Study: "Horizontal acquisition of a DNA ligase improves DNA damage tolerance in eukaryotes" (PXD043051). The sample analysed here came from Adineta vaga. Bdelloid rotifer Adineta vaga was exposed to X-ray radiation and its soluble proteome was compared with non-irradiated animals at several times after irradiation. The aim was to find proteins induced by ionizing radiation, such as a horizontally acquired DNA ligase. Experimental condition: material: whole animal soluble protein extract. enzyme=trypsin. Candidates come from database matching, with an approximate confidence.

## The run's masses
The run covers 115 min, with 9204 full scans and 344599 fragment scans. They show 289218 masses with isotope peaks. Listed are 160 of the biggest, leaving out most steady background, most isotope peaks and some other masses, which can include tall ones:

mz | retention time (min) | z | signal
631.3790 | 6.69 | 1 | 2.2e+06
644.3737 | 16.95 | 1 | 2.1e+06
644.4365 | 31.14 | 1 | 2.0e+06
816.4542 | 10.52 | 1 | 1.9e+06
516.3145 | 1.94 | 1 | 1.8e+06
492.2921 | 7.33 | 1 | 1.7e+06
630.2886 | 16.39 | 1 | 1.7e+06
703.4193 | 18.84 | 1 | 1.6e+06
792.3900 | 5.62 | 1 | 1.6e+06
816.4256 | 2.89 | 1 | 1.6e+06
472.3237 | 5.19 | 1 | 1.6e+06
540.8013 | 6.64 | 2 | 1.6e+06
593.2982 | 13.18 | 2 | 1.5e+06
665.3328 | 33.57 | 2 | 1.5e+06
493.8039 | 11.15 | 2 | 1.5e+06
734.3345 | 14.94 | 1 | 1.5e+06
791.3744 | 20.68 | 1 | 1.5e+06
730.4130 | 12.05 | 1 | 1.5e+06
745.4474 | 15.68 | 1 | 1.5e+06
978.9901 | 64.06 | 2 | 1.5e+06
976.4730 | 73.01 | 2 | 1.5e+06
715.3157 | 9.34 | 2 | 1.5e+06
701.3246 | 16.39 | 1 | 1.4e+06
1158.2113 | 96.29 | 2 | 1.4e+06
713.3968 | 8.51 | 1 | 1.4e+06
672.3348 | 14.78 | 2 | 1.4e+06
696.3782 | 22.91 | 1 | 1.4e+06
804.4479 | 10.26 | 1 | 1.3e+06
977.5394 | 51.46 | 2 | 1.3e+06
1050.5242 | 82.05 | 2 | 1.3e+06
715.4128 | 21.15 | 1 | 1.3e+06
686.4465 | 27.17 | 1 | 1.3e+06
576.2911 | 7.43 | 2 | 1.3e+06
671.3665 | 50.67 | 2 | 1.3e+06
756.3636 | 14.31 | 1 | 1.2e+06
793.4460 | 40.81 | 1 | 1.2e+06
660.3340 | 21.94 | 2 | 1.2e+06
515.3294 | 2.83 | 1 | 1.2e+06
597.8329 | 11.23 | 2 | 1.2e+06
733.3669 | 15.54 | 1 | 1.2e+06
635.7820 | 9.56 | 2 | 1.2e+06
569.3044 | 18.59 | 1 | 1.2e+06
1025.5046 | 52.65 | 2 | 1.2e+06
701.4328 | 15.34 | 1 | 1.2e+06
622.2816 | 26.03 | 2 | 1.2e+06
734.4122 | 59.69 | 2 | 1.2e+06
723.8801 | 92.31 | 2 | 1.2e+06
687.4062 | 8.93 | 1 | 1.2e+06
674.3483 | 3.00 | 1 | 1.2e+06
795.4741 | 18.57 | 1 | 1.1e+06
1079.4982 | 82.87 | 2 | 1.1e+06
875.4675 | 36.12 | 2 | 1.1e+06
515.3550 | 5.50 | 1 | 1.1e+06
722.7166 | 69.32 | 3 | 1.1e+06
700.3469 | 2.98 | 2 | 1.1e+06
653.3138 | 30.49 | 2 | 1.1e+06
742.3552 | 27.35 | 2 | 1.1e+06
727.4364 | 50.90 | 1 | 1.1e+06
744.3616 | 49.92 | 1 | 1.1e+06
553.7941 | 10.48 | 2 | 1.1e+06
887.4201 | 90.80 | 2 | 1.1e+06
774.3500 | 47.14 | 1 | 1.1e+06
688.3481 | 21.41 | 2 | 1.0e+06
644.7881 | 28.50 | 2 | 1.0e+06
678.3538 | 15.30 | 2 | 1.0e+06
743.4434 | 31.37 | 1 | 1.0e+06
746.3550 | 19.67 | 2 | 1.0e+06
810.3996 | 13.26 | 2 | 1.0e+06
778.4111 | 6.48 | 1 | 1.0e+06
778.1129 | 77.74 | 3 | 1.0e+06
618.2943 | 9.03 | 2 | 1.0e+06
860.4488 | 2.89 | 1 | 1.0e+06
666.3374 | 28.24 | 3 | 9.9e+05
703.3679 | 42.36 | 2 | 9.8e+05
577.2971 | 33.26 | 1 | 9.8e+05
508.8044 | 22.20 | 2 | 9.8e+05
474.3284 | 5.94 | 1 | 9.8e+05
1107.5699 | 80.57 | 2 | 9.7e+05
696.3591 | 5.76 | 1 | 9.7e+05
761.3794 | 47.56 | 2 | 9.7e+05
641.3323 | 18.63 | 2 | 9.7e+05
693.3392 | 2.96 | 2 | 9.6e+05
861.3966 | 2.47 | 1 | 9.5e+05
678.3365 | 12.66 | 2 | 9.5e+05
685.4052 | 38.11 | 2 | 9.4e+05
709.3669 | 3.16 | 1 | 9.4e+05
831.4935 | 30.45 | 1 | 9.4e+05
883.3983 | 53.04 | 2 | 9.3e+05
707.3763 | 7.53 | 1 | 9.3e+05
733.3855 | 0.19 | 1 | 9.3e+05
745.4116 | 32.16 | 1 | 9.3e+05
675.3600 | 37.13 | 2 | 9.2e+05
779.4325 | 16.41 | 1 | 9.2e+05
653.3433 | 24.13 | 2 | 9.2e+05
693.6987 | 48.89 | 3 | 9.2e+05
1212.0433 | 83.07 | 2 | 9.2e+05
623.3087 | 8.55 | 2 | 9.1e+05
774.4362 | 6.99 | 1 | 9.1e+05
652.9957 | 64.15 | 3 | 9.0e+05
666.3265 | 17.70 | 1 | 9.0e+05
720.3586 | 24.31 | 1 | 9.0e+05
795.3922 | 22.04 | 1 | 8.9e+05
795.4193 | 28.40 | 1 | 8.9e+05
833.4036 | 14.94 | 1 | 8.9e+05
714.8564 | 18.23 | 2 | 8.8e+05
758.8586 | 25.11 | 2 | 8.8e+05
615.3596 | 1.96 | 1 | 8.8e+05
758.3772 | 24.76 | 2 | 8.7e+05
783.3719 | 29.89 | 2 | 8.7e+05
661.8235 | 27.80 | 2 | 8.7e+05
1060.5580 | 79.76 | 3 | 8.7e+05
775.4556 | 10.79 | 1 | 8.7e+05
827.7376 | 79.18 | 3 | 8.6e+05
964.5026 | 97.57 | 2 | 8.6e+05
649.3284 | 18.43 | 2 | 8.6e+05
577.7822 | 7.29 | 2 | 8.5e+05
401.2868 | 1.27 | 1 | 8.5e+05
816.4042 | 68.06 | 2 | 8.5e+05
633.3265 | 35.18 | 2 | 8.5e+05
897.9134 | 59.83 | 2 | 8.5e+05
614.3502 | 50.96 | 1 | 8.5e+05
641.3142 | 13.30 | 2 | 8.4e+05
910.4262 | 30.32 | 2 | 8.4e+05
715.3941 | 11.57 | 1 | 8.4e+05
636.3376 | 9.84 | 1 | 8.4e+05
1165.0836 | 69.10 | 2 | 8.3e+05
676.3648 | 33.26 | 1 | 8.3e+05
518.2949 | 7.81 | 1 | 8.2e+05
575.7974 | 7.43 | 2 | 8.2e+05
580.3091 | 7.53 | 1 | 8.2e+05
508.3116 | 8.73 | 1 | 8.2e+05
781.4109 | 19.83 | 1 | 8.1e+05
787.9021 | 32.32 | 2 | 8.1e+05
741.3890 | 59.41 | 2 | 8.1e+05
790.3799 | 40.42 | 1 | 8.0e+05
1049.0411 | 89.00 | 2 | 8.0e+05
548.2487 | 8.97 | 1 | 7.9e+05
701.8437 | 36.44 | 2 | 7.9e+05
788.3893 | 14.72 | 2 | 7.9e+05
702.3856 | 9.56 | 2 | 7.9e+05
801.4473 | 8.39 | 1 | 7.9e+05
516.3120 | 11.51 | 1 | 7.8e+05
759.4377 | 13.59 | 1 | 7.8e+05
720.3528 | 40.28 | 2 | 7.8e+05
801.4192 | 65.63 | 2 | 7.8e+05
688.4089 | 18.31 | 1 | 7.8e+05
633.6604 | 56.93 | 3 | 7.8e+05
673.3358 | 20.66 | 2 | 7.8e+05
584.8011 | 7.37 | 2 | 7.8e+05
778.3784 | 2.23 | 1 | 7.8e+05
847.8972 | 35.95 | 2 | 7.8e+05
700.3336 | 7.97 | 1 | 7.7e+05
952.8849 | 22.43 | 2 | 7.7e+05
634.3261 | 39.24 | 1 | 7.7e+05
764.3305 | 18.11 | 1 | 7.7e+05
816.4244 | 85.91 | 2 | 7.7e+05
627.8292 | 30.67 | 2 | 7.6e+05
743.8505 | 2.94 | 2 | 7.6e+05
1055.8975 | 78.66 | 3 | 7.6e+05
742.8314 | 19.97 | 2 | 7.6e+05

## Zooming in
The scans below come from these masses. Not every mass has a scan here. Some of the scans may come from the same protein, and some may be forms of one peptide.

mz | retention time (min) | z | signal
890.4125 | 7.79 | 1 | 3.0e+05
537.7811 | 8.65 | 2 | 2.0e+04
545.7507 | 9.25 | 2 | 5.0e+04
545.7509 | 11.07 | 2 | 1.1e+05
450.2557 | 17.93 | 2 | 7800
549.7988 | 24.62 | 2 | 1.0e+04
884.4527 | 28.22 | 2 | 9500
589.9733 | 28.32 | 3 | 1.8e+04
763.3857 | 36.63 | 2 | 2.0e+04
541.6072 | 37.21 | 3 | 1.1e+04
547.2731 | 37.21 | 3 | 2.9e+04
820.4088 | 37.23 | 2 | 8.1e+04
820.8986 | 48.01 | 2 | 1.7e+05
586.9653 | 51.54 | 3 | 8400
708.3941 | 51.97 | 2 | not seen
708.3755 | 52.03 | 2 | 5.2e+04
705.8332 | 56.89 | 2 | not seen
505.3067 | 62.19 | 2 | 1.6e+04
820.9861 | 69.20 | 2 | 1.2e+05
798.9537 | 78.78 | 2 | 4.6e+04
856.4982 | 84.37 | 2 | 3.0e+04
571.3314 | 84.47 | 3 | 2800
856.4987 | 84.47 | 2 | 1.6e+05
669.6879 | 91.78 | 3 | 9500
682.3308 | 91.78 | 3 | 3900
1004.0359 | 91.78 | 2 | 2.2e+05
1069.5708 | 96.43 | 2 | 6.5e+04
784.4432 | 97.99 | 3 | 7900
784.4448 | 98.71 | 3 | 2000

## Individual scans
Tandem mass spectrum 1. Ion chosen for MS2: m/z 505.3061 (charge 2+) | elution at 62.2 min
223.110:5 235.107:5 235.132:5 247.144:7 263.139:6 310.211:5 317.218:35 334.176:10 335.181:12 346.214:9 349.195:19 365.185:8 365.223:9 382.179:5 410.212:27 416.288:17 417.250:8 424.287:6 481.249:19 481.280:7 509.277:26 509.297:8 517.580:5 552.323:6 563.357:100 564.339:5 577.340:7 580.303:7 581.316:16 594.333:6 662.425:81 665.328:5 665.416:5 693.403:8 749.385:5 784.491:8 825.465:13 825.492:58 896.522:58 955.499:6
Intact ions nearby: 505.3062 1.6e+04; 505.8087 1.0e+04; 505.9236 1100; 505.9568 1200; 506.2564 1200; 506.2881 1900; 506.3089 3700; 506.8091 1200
Best match: LAYVFVIGK (confidence 99%)
Source protein: 40S ribosomal protein S4 (BJG266_LOCUS19806, A0A815RPL5, Adineta steineri)
Interpreted peaks: 235.107: internal-AY | 247.144: internal-VF | 263.139: internal-YV | 317.218: y3 | 334.176: internal-AYV | 346.214: internal-VFV | 410.212: internal-YVF | 416.288: y4 | 417.250: internal-FVIG | 481.249: internal-AYVF | 509.277: internal-YVFV | 563.357: y5 | 594.333: b5 | 662.425: y6 | 693.403: b6 | 825.492: y7 | 896.522: y8

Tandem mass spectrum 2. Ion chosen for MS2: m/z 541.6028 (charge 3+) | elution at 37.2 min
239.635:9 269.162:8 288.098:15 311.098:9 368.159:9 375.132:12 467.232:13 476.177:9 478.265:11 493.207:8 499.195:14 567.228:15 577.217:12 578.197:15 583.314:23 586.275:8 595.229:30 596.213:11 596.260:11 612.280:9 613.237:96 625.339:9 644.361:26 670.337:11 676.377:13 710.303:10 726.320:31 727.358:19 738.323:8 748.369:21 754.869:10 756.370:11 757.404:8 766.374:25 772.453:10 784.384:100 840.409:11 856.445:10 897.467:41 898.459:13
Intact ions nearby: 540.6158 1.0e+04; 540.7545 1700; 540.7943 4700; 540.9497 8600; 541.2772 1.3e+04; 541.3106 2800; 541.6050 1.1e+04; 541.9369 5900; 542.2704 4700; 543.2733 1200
Best match: NN(-nh3)YTHILGGSSTFTK (confidence 55%); N(-nh3)NYTHILGGSSTFTK (confidence 15%)
Source protein: Electron transfer flavoprotein subunit alpha (VCS650_LOCUS15428, A0A814HSD8, Adineta steineri), if the peptide is right
Interpreted peaks (top candidate): 239.635: y4-H2O++ | 375.132: b3 | 476.177: b4 | 478.265: y4-H2O | 499.195: internal-N(-nh3)YTH | 583.314: y5 | 595.229: b5-H2O | 596.213: b5-NH3 | 613.237: b5 | 670.337: y6 | 726.320: b6 | 727.358: y7 | 754.869: y14++ | 766.374: y8-H2O | 784.384: y8 | 897.467: y9

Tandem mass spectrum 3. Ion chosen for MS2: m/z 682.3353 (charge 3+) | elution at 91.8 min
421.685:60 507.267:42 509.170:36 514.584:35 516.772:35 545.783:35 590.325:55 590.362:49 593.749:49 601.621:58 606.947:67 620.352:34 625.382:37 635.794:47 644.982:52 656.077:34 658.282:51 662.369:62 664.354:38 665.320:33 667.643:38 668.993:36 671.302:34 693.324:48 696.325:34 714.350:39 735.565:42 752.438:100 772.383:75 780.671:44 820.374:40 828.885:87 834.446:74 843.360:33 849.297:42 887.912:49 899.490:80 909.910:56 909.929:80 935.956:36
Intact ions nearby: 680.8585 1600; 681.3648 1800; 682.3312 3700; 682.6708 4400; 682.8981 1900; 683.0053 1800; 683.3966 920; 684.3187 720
Best match: SSDAGGTGLPTNSKPLEDNGK (confidence 25%); LLYDLADLFPGQATVGASR plus a calcium ion in place of two protons (+37.947 Da), site not determined (confidence 25%)
Interpreted peaks (top candidate): 772.383: y7 | 935.956: y19++

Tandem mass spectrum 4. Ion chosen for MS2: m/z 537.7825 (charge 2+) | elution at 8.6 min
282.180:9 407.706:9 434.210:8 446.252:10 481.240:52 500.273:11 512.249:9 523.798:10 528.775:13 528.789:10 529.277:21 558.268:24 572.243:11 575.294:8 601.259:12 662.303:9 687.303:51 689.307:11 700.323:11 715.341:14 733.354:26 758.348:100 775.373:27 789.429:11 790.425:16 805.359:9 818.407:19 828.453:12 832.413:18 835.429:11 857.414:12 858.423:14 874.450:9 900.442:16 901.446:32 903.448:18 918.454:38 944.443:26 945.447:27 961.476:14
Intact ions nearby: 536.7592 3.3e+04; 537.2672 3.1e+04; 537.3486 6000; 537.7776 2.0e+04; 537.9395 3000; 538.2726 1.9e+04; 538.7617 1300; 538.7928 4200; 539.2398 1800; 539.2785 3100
Best match: LSVAEERDR (confidence 99%)
Source protein: 40S ribosomal protein S4 (BJG266_LOCUS19806, A0A815RPL5, Adineta steineri)
Interpreted peaks: 282.180: b3-H2O | 446.252: y3 | 481.240: y8++ | 500.273: b5 | 528.775: p-H2O++ | 529.277: p-NH3++ | 558.268: y4-NH3 | 575.294: y4 | 687.303: y5-NH3 | 758.348: y6-NH3 | 775.373: y6 | 857.414: y7-NH3 | 874.450: y7 | 900.442: b8 | 944.443: y8-NH3 | 945.447: y8-NH3 iso1 | 961.476: y8

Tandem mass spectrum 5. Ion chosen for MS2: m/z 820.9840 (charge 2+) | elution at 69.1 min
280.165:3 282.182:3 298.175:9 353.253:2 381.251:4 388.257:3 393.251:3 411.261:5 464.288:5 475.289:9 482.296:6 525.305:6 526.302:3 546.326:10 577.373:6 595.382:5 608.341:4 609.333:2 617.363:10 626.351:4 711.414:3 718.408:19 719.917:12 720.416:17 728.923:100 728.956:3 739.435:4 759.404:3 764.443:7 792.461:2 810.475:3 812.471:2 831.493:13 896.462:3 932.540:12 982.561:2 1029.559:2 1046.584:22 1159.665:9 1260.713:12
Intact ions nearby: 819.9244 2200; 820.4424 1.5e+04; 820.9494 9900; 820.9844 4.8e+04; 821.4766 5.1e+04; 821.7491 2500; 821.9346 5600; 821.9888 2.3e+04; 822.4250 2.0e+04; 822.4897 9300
Best match: IAPVTLNTLTAASQLK (confidence 50%); LAPVTLNTLTAASQLK (confidence 50%)
Source protein: Electron transfer flavoprotein subunit alpha (VCS650_LOCUS15428, A0A814HSD8, Adineta steineri)
Interpreted peaks (top candidate): 280.165: internal-PVT-H2O | 282.182: b3 | 298.175: internal-PVT | 353.253: a4 | 381.251: b4 | 388.257: y3 | 411.261: internal-PVTL | 464.288: b5-H2O | 475.289: y4 | 482.296: b5 | 525.305: internal-PVTLN | 546.326: y5 | 577.373: b6-H2O | 595.382: b6 | 617.363: y6 | 626.351: internal-PVTLNT | 718.408: y7 | 719.917: y14-H2O++ | 720.416: y14-NH3++ | 728.923: y14++ | 764.443: y15++ | 792.461: b8-H2O | 810.475: b8 | 812.471: p-NH3++ | 831.493: y8 | 932.540: y9 | 1029.559: y10-NH3 | 1046.584: y10 | 1159.665: y11 | 1260.713: y12

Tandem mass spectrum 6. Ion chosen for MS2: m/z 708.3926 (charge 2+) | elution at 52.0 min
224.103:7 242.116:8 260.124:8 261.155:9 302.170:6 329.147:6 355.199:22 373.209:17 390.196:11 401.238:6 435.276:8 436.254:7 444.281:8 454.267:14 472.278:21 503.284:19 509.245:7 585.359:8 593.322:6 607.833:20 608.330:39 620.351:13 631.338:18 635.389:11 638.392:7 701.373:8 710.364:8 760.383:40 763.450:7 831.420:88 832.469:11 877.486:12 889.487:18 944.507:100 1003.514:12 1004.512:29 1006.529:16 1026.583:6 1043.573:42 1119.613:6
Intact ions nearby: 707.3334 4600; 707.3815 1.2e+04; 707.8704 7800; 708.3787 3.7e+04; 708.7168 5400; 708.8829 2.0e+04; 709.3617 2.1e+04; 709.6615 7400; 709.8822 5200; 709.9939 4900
Best match: ASTLVLAEQIEGGK (confidence 99%)
Source protein: a variant or close relative of Electron transfer flavoprotein subunit alpha (VCS650_LOCUS15428, A0A814HSD8, Adineta steineri)
Interpreted peaks: 242.116: b3-H2O | 260.124: b3 | 261.155: y3 | 302.170: internal-STL | 329.147: internal-AEQ | 355.199: b4-H2O | 373.209: b4 | 390.196: y4 | 401.238: internal-STLV | 444.281: a5 | 454.267: b5-H2O | 472.278: b5 | 503.284: y5 | 585.359: b6 | 620.351: y12-H2O++ | 631.338: y6 | 638.392: b7-H2O | 760.383: y7 | 831.420: y8 | 944.507: y9 | 1026.583: b10 | 1043.573: y10

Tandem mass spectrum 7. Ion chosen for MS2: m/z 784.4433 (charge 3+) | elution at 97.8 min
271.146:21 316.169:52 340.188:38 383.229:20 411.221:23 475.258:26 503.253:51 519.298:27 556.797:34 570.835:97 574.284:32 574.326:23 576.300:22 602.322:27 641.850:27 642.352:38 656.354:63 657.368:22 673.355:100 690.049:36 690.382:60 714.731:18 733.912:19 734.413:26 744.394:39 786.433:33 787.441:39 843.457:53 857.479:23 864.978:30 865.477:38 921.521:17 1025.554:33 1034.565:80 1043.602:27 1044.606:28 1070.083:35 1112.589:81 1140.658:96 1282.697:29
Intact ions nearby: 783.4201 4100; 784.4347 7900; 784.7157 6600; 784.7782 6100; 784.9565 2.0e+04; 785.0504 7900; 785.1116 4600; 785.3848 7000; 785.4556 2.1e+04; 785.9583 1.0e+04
Best match: unassigned

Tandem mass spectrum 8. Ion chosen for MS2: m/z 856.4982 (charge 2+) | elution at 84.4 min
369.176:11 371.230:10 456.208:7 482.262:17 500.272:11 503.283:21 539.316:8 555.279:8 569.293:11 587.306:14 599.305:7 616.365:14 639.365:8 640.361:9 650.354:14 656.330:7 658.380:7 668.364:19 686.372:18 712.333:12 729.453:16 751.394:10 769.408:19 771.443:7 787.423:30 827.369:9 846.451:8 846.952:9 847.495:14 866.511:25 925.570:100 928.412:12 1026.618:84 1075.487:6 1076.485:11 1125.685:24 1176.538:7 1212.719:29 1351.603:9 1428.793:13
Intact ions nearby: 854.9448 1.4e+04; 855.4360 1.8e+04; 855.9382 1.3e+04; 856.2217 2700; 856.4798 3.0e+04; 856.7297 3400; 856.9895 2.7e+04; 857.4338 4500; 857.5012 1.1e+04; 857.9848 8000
Best match: GLLSESVTPVLLDLQK (confidence 65%); GLLSESVTPVLLDIQK (confidence 30%)
Source protein: Electron transfer flavoprotein subunit alpha (VCS650_LOCUS15428, A0A814HSD8, Adineta steineri)
Interpreted peaks (top candidate): 371.230: b4 | 482.262: b5-H2O | 500.272: b5 | 503.283: y4 | 569.293: b6-H2O | 587.306: b6 | 616.365: y5 | 658.380: a7 | 668.364: b7-H2O | 686.372: b7 | 729.453: y6 | 769.408: b8-H2O | 771.443: y14++ | 787.423: b8 | 847.495: p-H2O++ | 925.570: y8 | 1026.618: y9 | 1125.685: y10 | 1212.719: y11 | 1428.793: y13
Another precursor seems to contribute: IFVSSTFTDFFNER (2+, m/z 855.41): 827.369: y6 | 928.412: y7 | 1075.487: y8 | 1176.538: y9

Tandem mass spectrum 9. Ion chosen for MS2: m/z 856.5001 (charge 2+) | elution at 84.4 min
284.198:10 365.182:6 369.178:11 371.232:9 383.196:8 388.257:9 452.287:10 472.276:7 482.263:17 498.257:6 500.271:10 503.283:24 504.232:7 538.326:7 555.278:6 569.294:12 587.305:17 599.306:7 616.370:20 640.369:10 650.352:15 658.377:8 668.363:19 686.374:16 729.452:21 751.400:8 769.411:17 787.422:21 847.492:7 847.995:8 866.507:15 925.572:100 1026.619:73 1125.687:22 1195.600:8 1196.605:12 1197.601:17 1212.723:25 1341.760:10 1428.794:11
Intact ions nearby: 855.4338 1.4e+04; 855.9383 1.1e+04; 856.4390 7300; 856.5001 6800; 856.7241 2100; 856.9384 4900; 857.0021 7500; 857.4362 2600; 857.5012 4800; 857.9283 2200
Best match: GLLSESVTPVLLDLQK (confidence 65%); GLLSESVTPVLLDIQK (confidence 30%)
Source protein: Electron transfer flavoprotein subunit alpha (VCS650_LOCUS15428, A0A814HSD8, Adineta steineri)
Interpreted peaks (top candidate): 284.198: b3 | 371.232: b4 | 388.257: y3 | 472.276: a5 | 482.263: b5-H2O | 500.271: b5 | 503.283: y4 | 538.326: internal-PVLLD | 569.294: b6-H2O | 587.305: b6 | 616.370: y5 | 658.377: a7 | 668.363: b7-H2O | 686.374: b7 | 729.452: y6 | 769.411: b8-H2O | 787.422: b8 | 847.492: p-H2O++ | 847.995: p-NH3++ | 925.572: y8 | 1026.619: y9 | 1125.687: y10 | 1212.723: y11 | 1341.760: y12 | 1428.794: y13

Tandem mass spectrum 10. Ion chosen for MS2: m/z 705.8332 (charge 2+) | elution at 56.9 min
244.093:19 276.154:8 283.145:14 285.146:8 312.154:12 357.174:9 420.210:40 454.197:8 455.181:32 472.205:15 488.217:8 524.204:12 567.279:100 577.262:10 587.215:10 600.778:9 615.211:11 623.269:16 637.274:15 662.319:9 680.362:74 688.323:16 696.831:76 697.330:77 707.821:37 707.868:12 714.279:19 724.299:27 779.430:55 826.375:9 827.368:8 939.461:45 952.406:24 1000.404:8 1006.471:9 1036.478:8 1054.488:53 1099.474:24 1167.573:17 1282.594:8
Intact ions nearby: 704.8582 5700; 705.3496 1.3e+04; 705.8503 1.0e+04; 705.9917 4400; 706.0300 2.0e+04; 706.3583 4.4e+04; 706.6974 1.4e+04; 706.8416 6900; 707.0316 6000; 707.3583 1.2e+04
Best match: QDVDC(cam)IIFGSEK (confidence 95%)
Source protein: Electron transfer flavoprotein subunit alpha (VCS650_LOCUS15428, A0A814HSD8, Adineta steineri)
Interpreted peaks: 244.093: b2 | 276.154: y2 | 420.210: y4 | 488.217: internal-VDC(cam)I | 567.279: y5 | 680.362: y6 | 696.831: p-H2O++ | 697.330: p-NH3++ | 714.279: b6-NH3 | 826.375: b7-H2O | 827.368: b7-NH3 | 1167.573: y10 | 1282.594: y11

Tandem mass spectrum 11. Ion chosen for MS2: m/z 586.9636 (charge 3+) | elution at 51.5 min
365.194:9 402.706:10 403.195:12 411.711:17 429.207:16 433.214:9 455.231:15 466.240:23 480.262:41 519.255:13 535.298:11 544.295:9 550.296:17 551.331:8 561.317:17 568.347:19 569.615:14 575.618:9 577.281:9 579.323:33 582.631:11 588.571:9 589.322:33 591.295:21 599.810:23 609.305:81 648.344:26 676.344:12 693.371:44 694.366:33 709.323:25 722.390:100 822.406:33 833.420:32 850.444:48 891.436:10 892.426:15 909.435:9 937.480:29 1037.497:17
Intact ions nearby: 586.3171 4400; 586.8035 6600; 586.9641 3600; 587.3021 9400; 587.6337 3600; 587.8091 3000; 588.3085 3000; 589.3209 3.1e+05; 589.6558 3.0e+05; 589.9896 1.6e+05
Best match: FYPVSKQSRTVC(cam)MR (confidence 80%)
Source protein: Uncharacterized protein (EDS130_LOCUS16135, A0A814IMZ2, Adineta ricciae), if the peptide is right
Interpreted peaks: 402.706: y6-H2O++ | 403.195: y6-NH3++ | 411.711: y6++ | 455.231: y7++ | 519.255: y8++ | 676.344: y11++ | 722.390: b6 | 822.406: y6 | 833.420: b7-NH3 | 850.444: b7 | 891.436: y7-H2O | 892.426: y7-NH3 | 909.435: y7 | 937.480: b8 | 1037.497: y8

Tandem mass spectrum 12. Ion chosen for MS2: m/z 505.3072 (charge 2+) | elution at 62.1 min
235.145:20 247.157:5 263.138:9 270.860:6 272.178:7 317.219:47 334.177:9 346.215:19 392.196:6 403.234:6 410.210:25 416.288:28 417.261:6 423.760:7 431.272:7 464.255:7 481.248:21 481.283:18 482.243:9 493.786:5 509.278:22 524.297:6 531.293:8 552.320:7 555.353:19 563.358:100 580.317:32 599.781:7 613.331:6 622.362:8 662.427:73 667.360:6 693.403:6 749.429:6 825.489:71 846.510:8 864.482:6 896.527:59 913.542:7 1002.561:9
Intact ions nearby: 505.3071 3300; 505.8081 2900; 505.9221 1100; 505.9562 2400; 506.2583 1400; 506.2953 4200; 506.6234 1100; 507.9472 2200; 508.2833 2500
The same precursor as scan 1 and at about the same time. Recurring here: scan 1's b6, y3, y4, y5, y6, y7 and y8.
Best match: LAYVFVIGK (confidence 99%)
Source protein: 40S ribosomal protein S4 (BJG266_LOCUS19806, A0A815RPL5, Adineta steineri)
Interpreted peaks: 235.145: internal-YV-CO | 263.138: internal-YV | 317.219: y3 | 334.177: internal-AYV | 346.215: internal-VFV | 410.210: internal-YVF | 416.288: y4 | 481.248: internal-AYVF | 509.278: internal-YVFV | 563.358: y5 | 662.427: y6 | 693.403: b6 | 825.489: y7 | 896.527: y8

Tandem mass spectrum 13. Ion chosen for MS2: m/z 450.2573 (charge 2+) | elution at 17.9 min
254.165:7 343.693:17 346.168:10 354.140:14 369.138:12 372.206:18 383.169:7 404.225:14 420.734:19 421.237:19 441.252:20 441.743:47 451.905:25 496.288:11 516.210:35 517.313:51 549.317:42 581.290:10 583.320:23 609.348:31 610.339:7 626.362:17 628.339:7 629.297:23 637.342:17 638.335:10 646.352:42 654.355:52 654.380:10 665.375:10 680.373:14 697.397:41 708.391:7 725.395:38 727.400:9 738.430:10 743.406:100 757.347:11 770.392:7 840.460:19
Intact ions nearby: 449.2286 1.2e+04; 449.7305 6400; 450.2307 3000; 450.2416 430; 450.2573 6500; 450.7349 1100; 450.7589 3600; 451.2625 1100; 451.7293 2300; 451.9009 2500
Best match: RPELASAR (confidence 98%)
Source protein: a variant or close relative of Electron transfer flavoprotein subunit alpha (VCS650_LOCUS15428, A0A814HSD8, Adineta steineri)
Interpreted peaks: 254.165: b2 | 372.206: y7++ | 404.225: y4 | 441.252: p-H2O++ | 441.743: p-NH3++ | 496.288: b4 | 517.313: y5 | 549.317: b5-H2O | 626.362: a6 | 628.339: y6-H2O | 646.352: y6 | 654.355: b6 | 697.397: a7 | 725.395: b7 | 743.406: y7

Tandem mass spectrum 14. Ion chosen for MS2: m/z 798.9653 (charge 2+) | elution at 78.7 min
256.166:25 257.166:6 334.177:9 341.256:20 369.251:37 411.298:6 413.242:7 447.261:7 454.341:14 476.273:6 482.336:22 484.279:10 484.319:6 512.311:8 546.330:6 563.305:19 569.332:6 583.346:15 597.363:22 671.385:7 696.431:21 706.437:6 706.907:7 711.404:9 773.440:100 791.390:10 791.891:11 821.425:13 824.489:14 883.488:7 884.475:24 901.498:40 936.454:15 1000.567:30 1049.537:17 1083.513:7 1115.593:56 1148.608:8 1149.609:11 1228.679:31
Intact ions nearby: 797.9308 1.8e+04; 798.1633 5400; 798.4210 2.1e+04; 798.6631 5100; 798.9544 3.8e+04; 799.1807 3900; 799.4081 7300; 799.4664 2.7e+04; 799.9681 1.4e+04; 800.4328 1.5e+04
Best match: LAALLDVQPISDITK (confidence 99%)
Source protein: Electron transfer flavoprotein subunit alpha (VCS650_LOCUS15428, A0A814HSD8, Adineta steineri)
Interpreted peaks: 256.166: b3 | 341.256: a4 | 369.251: b4 | 413.242: internal-ALLD | 454.341: a5 | 476.273: y4 | 482.336: b5 | 563.305: y5 | 597.363: b6 | 671.385: y12++ | 696.431: b7 | 706.907: y13++ | 773.440: y7 | 824.489: b8 | 883.488: y8-H2O | 884.475: y8-NH3 | 901.498: y8 | 1000.567: y9 | 1115.593: y10 | 1228.679: y11
Another precursor seems to contribute: YGIIVIDGNGSLFAR (2+, m/z 797.93): 334.177: b3 | 447.261: b4 | 546.330: b5 | 821.425: y8 | 936.454: y9 | 1049.537: y10 | 1148.608: y11

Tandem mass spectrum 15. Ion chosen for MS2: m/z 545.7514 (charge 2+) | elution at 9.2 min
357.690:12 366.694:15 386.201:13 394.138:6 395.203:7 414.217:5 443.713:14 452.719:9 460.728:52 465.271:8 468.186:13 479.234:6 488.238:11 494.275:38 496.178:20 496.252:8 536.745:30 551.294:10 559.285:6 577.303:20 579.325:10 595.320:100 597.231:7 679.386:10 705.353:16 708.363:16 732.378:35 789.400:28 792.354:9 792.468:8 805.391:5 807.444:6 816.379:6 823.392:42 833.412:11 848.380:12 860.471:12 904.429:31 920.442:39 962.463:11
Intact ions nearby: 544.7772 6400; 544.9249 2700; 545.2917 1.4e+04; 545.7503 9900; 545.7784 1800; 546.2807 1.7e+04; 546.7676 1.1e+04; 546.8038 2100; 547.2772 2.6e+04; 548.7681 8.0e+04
Best match: DAS(fo)GHTFATR (confidence 90%)
Source protein: 40S ribosomal protein S4 (BJG266_LOCUS19806, A0A815RPL5, Adineta steineri)
Interpreted peaks: 357.690: y6-H2O++ | 366.694: y6++ | 386.201: y7-H2O++ | 395.203: y7++ | 443.713: y8-H2O++ | 452.719: y8++ | 468.186: a5 | 479.234: y9-H2O++ | 488.238: y9++ | 494.275: y4 | 496.178: b5 | 536.745: p-H2O++ | 577.303: y5-H2O | 595.320: y5 | 597.231: b6 | 732.378: y6 | 789.400: y7 | 904.429: y8

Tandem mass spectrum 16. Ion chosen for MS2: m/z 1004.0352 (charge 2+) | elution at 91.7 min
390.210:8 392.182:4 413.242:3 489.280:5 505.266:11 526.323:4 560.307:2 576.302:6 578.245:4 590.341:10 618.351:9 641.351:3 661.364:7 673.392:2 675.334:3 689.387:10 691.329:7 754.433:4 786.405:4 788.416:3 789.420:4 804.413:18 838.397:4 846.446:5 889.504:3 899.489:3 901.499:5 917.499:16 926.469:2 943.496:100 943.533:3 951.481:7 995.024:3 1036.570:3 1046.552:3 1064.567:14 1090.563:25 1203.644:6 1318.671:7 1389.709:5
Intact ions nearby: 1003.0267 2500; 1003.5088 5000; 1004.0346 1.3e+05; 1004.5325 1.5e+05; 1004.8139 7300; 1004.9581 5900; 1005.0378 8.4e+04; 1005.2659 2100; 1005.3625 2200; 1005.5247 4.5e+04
Best match: LLYDLADLFPGQATVGASR (confidence 99%)
Source protein: Electron transfer flavoprotein subunit alpha (VCS650_LOCUS15428, A0A814HSD8, Adineta steineri)
Interpreted peaks: 390.210: y4 | 392.182: internal-LYD | 413.242: internal-LADL | 489.280: y5 | 505.266: b4 | 618.351: b5 | 661.364: y7 | 689.387: b6 | 786.405: b7-H2O | 789.420: y8 | 804.413: b7 | 846.446: y9 | 889.504: a8 | 899.489: b8-H2O | 917.499: b8 | 926.469: y10-NH3 | 943.496: y10 | 995.024: p-H2O++ | 1036.570: a9 | 1046.552: b9-H2O | 1064.567: b9 | 1090.563: y11 | 1203.644: y12 | 1318.671: y13 | 1389.709: y14

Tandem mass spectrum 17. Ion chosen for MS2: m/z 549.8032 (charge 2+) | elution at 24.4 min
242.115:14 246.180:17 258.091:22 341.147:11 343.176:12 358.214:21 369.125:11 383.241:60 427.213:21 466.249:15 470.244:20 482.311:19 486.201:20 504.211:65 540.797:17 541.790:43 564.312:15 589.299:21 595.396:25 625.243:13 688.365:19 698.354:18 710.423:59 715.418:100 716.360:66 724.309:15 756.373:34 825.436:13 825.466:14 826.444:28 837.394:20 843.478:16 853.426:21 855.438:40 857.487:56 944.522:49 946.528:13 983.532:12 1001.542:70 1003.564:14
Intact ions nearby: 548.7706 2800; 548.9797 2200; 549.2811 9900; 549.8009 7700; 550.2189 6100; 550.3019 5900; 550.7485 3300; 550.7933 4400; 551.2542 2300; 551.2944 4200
Best match: PGSFDIVHVK (confidence 99%)
Source protein: 40S ribosomal protein S4 (BJG266_LOCUS19806, A0A815RPL5, Adineta steineri)
Interpreted peaks: 242.115: b3 | 246.180: y2 | 383.241: y3 | 427.213: b8++ | 482.311: y4 | 486.201: b5-H2O | 504.211: b5 | 540.797: p-H2O++ | 595.396: y5 | 688.365: a7 | 698.354: b7-H2O | 710.423: y6 | 716.360: b7 | 853.426: b8 | 857.487: y7 | 944.522: y8 | 983.532: y9-H2O | 1001.542: y9

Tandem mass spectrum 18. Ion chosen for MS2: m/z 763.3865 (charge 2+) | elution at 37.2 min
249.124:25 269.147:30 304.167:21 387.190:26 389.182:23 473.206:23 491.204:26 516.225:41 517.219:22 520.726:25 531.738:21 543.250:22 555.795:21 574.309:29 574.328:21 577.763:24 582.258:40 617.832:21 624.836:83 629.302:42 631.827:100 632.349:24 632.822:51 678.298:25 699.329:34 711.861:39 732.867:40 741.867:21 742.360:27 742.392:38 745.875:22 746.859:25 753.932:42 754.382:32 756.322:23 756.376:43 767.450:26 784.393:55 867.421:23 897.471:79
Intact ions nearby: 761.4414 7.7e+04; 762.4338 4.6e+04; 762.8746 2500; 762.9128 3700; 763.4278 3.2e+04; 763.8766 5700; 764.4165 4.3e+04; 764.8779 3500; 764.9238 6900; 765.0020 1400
Best match: NYTHILGGSSTFTK (confidence 90%)
Source protein: Electron transfer flavoprotein subunit alpha (VCS650_LOCUS15428, A0A814HSD8, Adineta steineri)
Interpreted peaks: 516.225: b4 | 574.309: y11++ | 624.836: y12++ | 629.302: b5 | 742.392: b6 | 754.382: p-H2O++ | 784.393: y8 | 897.471: y9

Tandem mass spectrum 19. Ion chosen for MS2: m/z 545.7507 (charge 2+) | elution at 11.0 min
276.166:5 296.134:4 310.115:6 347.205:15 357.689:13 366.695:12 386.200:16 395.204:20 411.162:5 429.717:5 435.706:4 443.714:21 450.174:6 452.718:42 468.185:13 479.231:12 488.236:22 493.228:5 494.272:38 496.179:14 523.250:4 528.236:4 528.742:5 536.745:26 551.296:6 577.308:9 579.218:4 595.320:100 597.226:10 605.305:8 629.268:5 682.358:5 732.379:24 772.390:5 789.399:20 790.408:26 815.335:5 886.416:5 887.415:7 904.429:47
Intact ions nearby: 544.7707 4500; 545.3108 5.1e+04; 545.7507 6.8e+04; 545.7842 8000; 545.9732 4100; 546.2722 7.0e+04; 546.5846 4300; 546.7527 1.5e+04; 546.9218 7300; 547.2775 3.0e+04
The same precursor as scan 15, but 2 min later. Shared peaks include that scan's y5, y6, y6++, y7, y7++, y8, y8++ and y9++.
Best match: DAS(fo)GHTFATR (confidence 90%)
Source protein: 40S ribosomal protein S4 (BJG266_LOCUS19806, A0A815RPL5, Adineta steineri)
Interpreted peaks: 276.166: y2 | 296.134: internal-GHT | 310.115: internal-S(fo)GH | 347.205: y3 | 357.689: y6-H2O++ | 366.695: y6++ | 386.200: y7-H2O++ | 395.204: y7++ | 411.162: internal-S(fo)GHT | 443.714: y8-H2O++ | 452.718: y8++ | 468.185: a5 | 479.231: y9-H2O++ | 488.236: y9++ | 494.272: y4 | 496.179: b5 | 536.745: p-H2O++ | 577.308: y5-H2O | 579.218: b6-H2O | 595.320: y5 | 597.226: b6 | 732.379: y6 | 789.399: y7 | 815.335: b8 | 886.416: y8-H2O | 904.429: y8

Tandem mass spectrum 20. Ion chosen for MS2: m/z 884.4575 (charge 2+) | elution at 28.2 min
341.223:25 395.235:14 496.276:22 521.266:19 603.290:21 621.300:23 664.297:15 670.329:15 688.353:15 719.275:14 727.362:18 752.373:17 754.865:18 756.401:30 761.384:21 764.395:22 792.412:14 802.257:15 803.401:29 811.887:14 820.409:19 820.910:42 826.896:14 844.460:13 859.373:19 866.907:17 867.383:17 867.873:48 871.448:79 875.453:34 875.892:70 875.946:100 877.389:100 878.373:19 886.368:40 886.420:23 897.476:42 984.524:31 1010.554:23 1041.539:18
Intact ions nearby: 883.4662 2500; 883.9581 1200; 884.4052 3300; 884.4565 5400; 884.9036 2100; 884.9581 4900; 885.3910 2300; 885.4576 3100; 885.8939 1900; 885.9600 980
Compared with scan 18, this peptide measures about 242.14 Da heavier. Recurring here: that scan's y9. Moved by the same mass: that scan's b5 to 871.448 (b7 here), b6 to 984.524 (b8 here).
Best match: KNNYTHILGGSSTFTK (confidence 99%)
Source protein: Electron transfer flavoprotein subunit alpha (VCS650_LOCUS15428, A0A814HSD8, Adineta steineri)
Interpreted peaks: 395.235: y3 | 496.276: y4 | 603.290: b5-H2O | 621.300: b5 | 670.329: y6 | 727.362: y7 | 752.373: b14-NH3++ | 754.865: y14-NH3++ | 811.887: y15-NH3++ | 820.409: y15++ | 871.448: b7 | 875.453: p-H2O++ | 875.946: p-NH3++ | 897.476: y9 | 984.524: b8 | 1010.554: y10 | 1041.539: b9

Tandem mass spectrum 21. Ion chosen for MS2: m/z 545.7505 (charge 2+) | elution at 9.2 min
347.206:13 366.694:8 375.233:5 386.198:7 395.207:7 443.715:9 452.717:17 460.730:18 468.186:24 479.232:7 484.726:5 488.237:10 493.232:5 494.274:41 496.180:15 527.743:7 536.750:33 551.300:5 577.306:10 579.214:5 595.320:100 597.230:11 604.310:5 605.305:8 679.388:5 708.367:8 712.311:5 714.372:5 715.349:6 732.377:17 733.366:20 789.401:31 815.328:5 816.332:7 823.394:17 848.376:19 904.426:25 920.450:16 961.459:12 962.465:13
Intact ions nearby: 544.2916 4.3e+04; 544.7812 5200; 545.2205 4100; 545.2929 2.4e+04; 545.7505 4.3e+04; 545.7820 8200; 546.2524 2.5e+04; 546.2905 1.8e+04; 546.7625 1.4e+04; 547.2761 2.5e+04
Best match: none found

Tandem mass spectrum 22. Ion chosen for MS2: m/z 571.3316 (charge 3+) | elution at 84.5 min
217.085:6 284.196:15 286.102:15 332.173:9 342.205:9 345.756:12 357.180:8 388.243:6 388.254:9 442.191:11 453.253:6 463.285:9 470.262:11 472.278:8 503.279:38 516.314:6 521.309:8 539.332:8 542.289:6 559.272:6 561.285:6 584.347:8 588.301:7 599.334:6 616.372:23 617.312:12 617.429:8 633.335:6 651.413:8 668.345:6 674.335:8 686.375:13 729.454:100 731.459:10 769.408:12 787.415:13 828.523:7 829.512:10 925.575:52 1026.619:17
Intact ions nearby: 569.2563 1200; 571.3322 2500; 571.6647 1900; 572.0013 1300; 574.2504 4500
Best match: GLLSESVTPVLLDLQK (confidence 65%); GLLSESVTPVLLDIQK (confidence 30%)
Source protein: Electron transfer flavoprotein subunit alpha (VCS650_LOCUS15428, A0A814HSD8, Adineta steineri)
Interpreted peaks (top candidate): 284.196: b3 | 388.254: y3 | 463.285: y8++ | 470.262: internal-LDLQ | 503.279: y4 | 599.334: y5-NH3 | 616.372: y5 | 686.375: b7 | 729.454: y6 | 769.408: b8-H2O | 787.415: b8 | 828.523: y7 | 925.575: y8 | 1026.619: y9

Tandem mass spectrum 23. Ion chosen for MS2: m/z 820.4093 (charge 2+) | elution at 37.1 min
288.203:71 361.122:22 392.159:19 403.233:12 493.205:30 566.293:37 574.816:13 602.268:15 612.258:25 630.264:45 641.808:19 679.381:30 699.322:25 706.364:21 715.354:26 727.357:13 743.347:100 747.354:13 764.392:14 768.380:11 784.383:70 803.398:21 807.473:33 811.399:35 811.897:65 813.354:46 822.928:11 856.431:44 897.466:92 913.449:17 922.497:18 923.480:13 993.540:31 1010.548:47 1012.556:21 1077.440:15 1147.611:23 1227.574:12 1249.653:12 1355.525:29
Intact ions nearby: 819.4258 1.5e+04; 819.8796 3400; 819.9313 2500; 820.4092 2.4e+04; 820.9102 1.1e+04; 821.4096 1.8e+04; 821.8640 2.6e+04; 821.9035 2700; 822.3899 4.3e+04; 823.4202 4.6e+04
Compared with scan 18, the neutral mass is about 114.05 Da heavier. The peaks in common include that scan's y8 and y9. Shifted by that mass: scan 18's b4 to 630.264 (b5 here), b5 to 743.347 (b6 here), b6 to 856.431 (b7 here).
Best match: NNYTHILGGSSTFTK (confidence 99%)
Source protein: Electron transfer flavoprotein subunit alpha (VCS650_LOCUS15428, A0A814HSD8, Adineta steineri)
Interpreted peaks: 392.159: b3 | 493.205: b4 | 602.268: a5 | 612.258: b5-H2O | 630.264: b5 | 706.364: y13++ | 715.354: a6 | 727.357: y7 | 743.347: b6 | 747.354: b14++ | 784.383: y8 | 811.399: p-H2O++ | 811.897: p-NH3++ | 856.431: b7 | 897.466: y9 | 913.449: b8 | 1010.548: y10 | 1147.611: y11 | 1227.574: b12-H2O

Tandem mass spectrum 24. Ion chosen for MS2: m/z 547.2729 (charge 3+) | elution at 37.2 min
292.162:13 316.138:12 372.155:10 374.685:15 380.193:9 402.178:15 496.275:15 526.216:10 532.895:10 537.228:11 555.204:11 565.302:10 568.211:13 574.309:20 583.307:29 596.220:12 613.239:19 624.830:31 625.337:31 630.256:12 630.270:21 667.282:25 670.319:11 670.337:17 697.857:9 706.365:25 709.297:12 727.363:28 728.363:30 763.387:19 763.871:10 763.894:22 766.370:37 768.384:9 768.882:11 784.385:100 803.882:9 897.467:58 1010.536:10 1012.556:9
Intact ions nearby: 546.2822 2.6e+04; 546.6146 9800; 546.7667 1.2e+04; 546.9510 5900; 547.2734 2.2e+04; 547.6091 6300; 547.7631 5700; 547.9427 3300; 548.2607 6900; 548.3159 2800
The same neutral mass as scan 23, at another charge and at about the same time. Recurring here: scan 23's b5, y7, y8, y9 and y13++.
Best match: NNYTHILGGSSTFTK (confidence 99%)
Source protein: Electron transfer flavoprotein subunit alpha (VCS650_LOCUS15428, A0A814HSD8, Adineta steineri)
Interpreted peaks: 292.162: y5++ | 402.178: internal-YTH | 496.275: y4 | 565.302: y5-H2O | 574.309: y11++ | 583.307: y5 | 613.239: b5-NH3 | 624.830: y12++ | 625.337: y12++ iso1 | 630.270: b5 | 670.337: y6 | 697.857: y13-NH3++ | 706.365: y13++ | 727.363: y7 | 763.387: y14++ | 763.894: y14++ iso1 | 766.370: y8-H2O | 784.385: y8 | 897.467: y9

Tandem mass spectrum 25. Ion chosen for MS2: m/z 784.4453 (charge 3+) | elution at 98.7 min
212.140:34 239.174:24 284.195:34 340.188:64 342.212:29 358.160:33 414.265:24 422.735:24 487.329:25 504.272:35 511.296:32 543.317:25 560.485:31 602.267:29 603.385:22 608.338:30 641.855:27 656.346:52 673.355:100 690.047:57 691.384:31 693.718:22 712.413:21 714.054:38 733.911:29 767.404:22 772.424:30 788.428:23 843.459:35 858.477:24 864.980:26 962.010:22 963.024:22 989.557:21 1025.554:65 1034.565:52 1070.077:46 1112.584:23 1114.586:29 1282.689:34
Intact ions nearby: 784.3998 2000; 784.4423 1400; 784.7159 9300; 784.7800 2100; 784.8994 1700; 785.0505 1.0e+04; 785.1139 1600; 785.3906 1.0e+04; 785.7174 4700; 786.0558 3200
Best match: unidentified

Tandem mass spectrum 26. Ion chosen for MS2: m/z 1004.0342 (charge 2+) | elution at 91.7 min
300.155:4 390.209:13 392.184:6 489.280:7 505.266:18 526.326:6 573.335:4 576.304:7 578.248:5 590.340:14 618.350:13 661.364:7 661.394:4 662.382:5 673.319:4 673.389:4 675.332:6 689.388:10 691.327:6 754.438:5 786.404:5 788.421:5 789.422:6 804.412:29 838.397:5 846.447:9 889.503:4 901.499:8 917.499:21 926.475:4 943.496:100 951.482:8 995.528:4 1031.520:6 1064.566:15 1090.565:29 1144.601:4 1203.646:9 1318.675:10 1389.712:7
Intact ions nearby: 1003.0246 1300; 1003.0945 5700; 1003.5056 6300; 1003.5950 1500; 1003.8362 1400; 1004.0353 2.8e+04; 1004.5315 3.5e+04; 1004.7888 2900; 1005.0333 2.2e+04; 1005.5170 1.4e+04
The same precursor as scan 16 and at about the same time. The peaks in common include that scan's y7, y8, y9, y10, y11, y12, y13 and y14.
Best match: LLYDLADLFPGQATVGASR (confidence 99%)
Source protein: Electron transfer flavoprotein subunit alpha (VCS650_LOCUS15428, A0A814HSD8, Adineta steineri)
Interpreted peaks: 300.155: internal-DLA | 390.209: y4 | 392.184: internal-LYD | 489.280: y5 | 505.266: b4 | 618.350: b5 | 661.364: y7 | 661.394: a6 | 689.388: b6 | 786.404: b7-H2O | 789.422: y8 | 804.412: b7 | 846.447: y9 | 889.503: a8 | 917.499: b8 | 926.475: y10-NH3 | 943.496: y10 | 1064.566: b9 | 1090.565: y11 | 1203.646: y12 | 1318.675: y13 | 1389.712: y14

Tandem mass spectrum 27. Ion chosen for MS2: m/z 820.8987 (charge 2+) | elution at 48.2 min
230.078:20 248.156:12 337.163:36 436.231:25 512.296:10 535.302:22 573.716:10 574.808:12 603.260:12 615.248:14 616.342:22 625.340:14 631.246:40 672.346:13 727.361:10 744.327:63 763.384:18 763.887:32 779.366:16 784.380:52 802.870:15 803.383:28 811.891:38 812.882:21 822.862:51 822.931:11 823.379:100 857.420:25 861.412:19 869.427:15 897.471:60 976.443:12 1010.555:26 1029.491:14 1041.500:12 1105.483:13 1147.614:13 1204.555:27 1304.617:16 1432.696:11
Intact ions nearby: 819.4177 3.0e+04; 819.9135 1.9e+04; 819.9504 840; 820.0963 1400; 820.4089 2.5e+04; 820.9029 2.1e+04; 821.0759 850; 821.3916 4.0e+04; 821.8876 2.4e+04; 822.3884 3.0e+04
Against scan 23, this peptide measures about 0.98 Da heavier. Recurring here: scan 23's y7, y8, y9, y10 and y11. Moved by the same mass: that scan's b5 to 631.246, b6 to 744.327, b7 to 857.420.
Best match: N(deam)NYTHILGGSSTFTK (confidence 70%); NN(deam)YTHILGGSSTFTK (confidence 30%)
Source protein: Electron transfer flavoprotein subunit alpha (VCS650_LOCUS15428, A0A814HSD8, Adineta steineri)
Interpreted peaks (top candidate): 230.078: b2 | 248.156: y2 | 631.246: b5 | 727.361: y7 | 744.327: b6 | 763.384: y14++ | 763.887: y14++ iso1 | 784.380: y8 | 811.891: p-H2O++ | 857.420: b7 | 897.471: y9 | 1010.555: y10 | 1147.614: y11

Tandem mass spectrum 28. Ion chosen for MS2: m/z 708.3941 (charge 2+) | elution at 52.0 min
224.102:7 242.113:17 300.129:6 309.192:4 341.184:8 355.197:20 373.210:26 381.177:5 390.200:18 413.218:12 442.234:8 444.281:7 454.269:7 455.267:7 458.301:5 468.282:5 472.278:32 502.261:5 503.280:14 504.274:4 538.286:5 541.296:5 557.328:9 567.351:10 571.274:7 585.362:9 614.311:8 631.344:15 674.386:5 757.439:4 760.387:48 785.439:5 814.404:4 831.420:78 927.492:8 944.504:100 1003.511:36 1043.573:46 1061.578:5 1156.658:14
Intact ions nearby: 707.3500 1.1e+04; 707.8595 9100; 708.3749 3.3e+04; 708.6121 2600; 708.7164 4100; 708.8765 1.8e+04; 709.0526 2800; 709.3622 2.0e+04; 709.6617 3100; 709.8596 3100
Same precursor as scan 6 and at about the same time. The peaks in common include scan 6's b6, y4, y5, y6, y7, y8, y9 and y10.
Best match: ASTLVLAEQIEGGK (confidence 99%)
Source protein: a variant or close relative of Electron transfer flavoprotein subunit alpha (VCS650_LOCUS15428, A0A814HSD8, Adineta steineri)
Interpreted peaks: 242.113: b3-H2O | 355.197: b4-H2O | 373.210: b4 | 390.200: y4 | 442.234: internal-LAEQ | 444.281: a5 | 454.269: b5-H2O | 472.278: b5 | 503.280: y5 | 567.351: b6-H2O | 585.362: b6 | 614.311: y6-NH3 | 631.344: y6 | 760.387: y7 | 785.439: b8 | 814.404: y8-NH3 | 831.420: y8 | 927.492: y9-NH3 | 944.504: y9 | 1043.573: y10 | 1156.658: y11

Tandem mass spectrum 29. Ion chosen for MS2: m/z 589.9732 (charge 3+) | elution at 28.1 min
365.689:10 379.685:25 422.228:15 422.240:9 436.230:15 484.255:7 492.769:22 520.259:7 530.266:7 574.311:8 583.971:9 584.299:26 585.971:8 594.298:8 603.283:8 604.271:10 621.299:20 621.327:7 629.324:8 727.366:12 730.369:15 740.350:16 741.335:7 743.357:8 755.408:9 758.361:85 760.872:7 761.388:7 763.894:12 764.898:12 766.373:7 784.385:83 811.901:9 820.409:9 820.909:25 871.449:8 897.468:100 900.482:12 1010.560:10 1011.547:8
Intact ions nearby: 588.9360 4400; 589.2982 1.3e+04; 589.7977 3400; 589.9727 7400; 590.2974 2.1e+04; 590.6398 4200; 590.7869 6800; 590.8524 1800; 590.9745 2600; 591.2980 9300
Same neutral mass as scan 20, in a different charge state and at about the same time. Recurring here: scan 20's b5, b7, y7, y9, y10 and y15++.
Best match: KNNYTHILGGSSTFTK (confidence 99%)
Source protein: Electron transfer flavoprotein subunit alpha (VCS650_LOCUS15428, A0A814HSD8, Adineta steineri)
Interpreted peaks: 379.685: b6++ | 436.230: b7++ | 484.255: b8-NH3++ | 492.769: b8++ | 520.259: b4 | 574.311: y11++ | 583.971: p-H2O+++ | 584.299: p-NH3+++ | 603.283: b5-H2O | 604.271: b5-NH3 | 621.299: b5 | 727.366: y7 | 730.369: a6 | 740.350: b6-H2O | 741.335: b6-NH3 | 758.361: b6 | 760.872: b14++ | 766.373: y8-H2O | 784.385: y8 | 811.901: y15-NH3++ | 820.409: y15++ | 871.449: b7 | 897.468: y9 | 1010.560: y10

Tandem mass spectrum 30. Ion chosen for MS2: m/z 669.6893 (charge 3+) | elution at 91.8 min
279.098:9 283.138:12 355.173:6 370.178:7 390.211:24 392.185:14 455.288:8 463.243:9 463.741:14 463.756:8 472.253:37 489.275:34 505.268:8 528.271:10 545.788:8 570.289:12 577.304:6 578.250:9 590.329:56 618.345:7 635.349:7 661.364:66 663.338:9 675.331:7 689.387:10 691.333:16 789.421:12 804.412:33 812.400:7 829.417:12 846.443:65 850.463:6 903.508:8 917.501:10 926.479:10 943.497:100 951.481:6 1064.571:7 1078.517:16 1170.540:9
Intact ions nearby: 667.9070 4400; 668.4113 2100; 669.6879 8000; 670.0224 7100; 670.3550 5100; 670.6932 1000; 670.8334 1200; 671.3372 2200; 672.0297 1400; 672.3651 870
Same neutral mass as scan 26, at another charge and at about the same time. The peaks in common include scan 26's b8, b9, y4, y5, y7, y8, y9 and y10.
Best match: LLYDLADLFPGQATVGASR (confidence 99%)
Source protein: Electron transfer flavoprotein subunit alpha (VCS650_LOCUS15428, A0A814HSD8, Adineta steineri)
Interpreted peaks: 279.098: internal-YD | 283.138: internal-PGQ | 390.211: y4 | 392.185: internal-LYD | 463.243: y10-H2O++ | 463.741: y10-NH3++ | 472.253: y10++ | 489.275: y5 | 505.268: b4 | 545.788: y11++ | 590.329: y6 | 618.345: b5 | 661.364: y7 | 689.387: b6 | 789.421: y8 | 804.412: b7 | 829.417: y9-NH3 | 846.443: y9 | 917.501: b8 | 926.479: y10-NH3 | 943.497: y10 | 1064.571: b9

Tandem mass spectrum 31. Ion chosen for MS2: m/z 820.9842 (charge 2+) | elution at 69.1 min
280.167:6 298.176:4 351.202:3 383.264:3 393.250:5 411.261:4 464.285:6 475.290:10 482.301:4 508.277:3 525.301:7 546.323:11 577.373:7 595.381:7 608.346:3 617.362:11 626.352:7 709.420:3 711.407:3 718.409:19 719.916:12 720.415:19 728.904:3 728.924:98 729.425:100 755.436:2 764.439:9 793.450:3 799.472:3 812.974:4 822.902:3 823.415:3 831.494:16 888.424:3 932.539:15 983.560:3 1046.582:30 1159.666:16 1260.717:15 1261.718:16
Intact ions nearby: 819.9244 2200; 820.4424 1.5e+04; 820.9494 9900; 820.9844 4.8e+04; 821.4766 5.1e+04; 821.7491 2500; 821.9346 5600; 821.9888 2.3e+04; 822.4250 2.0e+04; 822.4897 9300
Best match: IAPVTLNTLTAASQLK (confidence 50%); LAPVTLNTLTAASQLK (confidence 50%)
Source protein: Electron transfer flavoprotein subunit alpha (VCS650_LOCUS15428, A0A814HSD8, Adineta steineri)
Interpreted peaks (top candidate): 280.167: internal-PVT-H2O | 298.176: internal-PVT | 411.261: internal-PVTL | 464.285: b5-H2O | 475.290: y4 | 482.301: b5 | 525.301: internal-PVTLN | 546.323: y5 | 577.373: b6-H2O | 595.381: b6 | 617.362: y6 | 626.352: internal-PVTLNT | 709.420: b7 | 718.409: y7 | 719.916: y14-H2O++ | 720.415: y14-NH3++ | 728.924: y14++ | 729.425: y14++ iso1 | 755.436: y15-H2O++ | 764.439: y15++ | 793.450: b8-NH3 | 831.494: y8 | 932.539: y9 | 1046.582: y10 | 1159.666: y11 | 1260.717: y12 | 1261.718: y12 iso1

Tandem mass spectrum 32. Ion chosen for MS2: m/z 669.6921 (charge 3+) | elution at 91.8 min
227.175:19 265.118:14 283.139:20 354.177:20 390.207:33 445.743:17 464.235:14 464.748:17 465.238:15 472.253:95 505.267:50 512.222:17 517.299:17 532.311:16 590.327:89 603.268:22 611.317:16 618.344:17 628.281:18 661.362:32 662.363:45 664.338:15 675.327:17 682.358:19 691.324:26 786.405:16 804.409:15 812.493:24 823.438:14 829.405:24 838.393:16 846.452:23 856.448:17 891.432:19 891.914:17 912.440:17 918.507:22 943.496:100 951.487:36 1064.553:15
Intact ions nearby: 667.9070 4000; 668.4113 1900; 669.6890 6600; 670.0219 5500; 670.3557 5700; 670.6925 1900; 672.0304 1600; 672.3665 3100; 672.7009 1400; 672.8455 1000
Same neutral mass as scan 26, at another charge and at about the same time. The peaks in common include scan 26's b4, b5, b7, b9, y4, y7, y9 and y10.
Best match: LLYDLADLFPGQATVGASR (confidence 99%)
Source protein: Electron transfer flavoprotein subunit alpha (VCS650_LOCUS15428, A0A814HSD8, Adineta steineri)
Interpreted peaks: 227.175: b2 | 283.139: internal-PGQ | 354.177: internal-PGQA | 390.207: y4 | 472.253: y10++ | 505.267: b4 | 590.327: y6 | 618.344: b5 | 661.362: y7 | 786.405: b7-H2O | 804.409: b7 | 829.405: y9-NH3 | 846.452: y9 | 943.496: y10 | 1064.553: b9

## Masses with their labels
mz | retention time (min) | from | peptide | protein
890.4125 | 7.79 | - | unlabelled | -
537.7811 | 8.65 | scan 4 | LSVAEERDR | 40S ribosomal protein S4 (A0A815RPL5)
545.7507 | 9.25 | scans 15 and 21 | DAS(fo)GHTFATR | 40S ribosomal protein S4 (A0A815RPL5)
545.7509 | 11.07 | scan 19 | DAS(fo)GHTFATR | 40S ribosomal protein S4 (A0A815RPL5)
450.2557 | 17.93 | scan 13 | RPELASAR | a variant or close relative of Electron transfer flavoprotein subunit alpha (A0A814HSD8)
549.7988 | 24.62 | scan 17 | PGSFDIVHVK | 40S ribosomal protein S4 (A0A815RPL5)
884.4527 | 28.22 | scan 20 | KNNYTHILGGSSTFTK | Electron transfer flavoprotein subunit alpha (A0A814HSD8)
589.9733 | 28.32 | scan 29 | KNNYTHILGGSSTFTK | Electron transfer flavoprotein subunit alpha (A0A814HSD8)
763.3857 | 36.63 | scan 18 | NYTHILGGSSTFTK | Electron transfer flavoprotein subunit alpha (A0A814HSD8)
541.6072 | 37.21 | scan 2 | NN(-nh3)YTHILGGSSTFTK (uncertain) | Electron transfer flavoprotein subunit alpha (A0A814HSD8), if the peptide is right
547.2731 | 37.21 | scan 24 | NNYTHILGGSSTFTK | Electron transfer flavoprotein subunit alpha (A0A814HSD8)
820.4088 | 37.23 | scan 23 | NNYTHILGGSSTFTK | Electron transfer flavoprotein subunit alpha (A0A814HSD8)
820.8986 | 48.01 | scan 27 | N(deam)NYTHILGGSSTFTK (site uncertain) | Electron transfer flavoprotein subunit alpha (A0A814HSD8)
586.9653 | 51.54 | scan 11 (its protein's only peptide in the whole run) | FYPVSKQSRTVC(cam)MR (uncertain) | Uncharacterized protein (A0A814IMZ2), if the peptide is right (rests on one peptide)
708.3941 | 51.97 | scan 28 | ASTLVLAEQIEGGK | a variant or close relative of Electron transfer flavoprotein subunit alpha (A0A814HSD8)
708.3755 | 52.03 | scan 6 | ASTLVLAEQIEGGK | a variant or close relative of Electron transfer flavoprotein subunit alpha (A0A814HSD8)
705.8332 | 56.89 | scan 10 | QDVDC(cam)IIFGSEK | Electron transfer flavoprotein subunit alpha (A0A814HSD8)
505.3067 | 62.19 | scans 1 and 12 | LAYVFVIGK | 40S ribosomal protein S4 (A0A815RPL5)
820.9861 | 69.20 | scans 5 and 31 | IAPVTLNTLTAASQLK (I or L uncertain) | Electron transfer flavoprotein subunit alpha (A0A814HSD8)
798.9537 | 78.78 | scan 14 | LAALLDVQPISDITK | Electron transfer flavoprotein subunit alpha (A0A814HSD8)
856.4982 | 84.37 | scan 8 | GLLSESVTPVLLDLQK (I or L uncertain) | Electron transfer flavoprotein subunit alpha (A0A814HSD8)
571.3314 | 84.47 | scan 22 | GLLSESVTPVLLDLQK (I or L uncertain) | Electron transfer flavoprotein subunit alpha (A0A814HSD8)
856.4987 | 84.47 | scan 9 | GLLSESVTPVLLDLQK (I or L uncertain) | Electron transfer flavoprotein subunit alpha (A0A814HSD8)
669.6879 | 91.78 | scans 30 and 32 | LLYDLADLFPGQATVGASR | Electron transfer flavoprotein subunit alpha (A0A814HSD8)
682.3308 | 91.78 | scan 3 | SSDAGGTGLPTNSKPLEDNGK (only a guess) | -
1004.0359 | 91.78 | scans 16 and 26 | LLYDLADLFPGQATVGASR | Electron transfer flavoprotein subunit alpha (A0A814HSD8)
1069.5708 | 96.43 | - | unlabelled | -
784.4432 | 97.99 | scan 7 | unlabelled | -
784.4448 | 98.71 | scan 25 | unlabelled | -

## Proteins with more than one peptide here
- Scans 1, 4, 12, 15, 17 and 19: 4 peptides of 40S ribosomal protein S4 (BJG266_LOCUS19806, A0A815RPL5, Adineta steineri). These scans cover residues 203-231 and 247-255 of its 262 residues.
- Scans 5, 6, 8, 9, 10, 13, 14, 16, 18, 20, 22, 23, 24, 26, 27, 28, 29, 30, 31 and 32: 10 peptides of Electron transfer flavoprotein subunit alpha (VCS650_LOCUS15428, A0A814HSD8, Adineta steineri) or of its close relatives. Scan 2 may belong here too.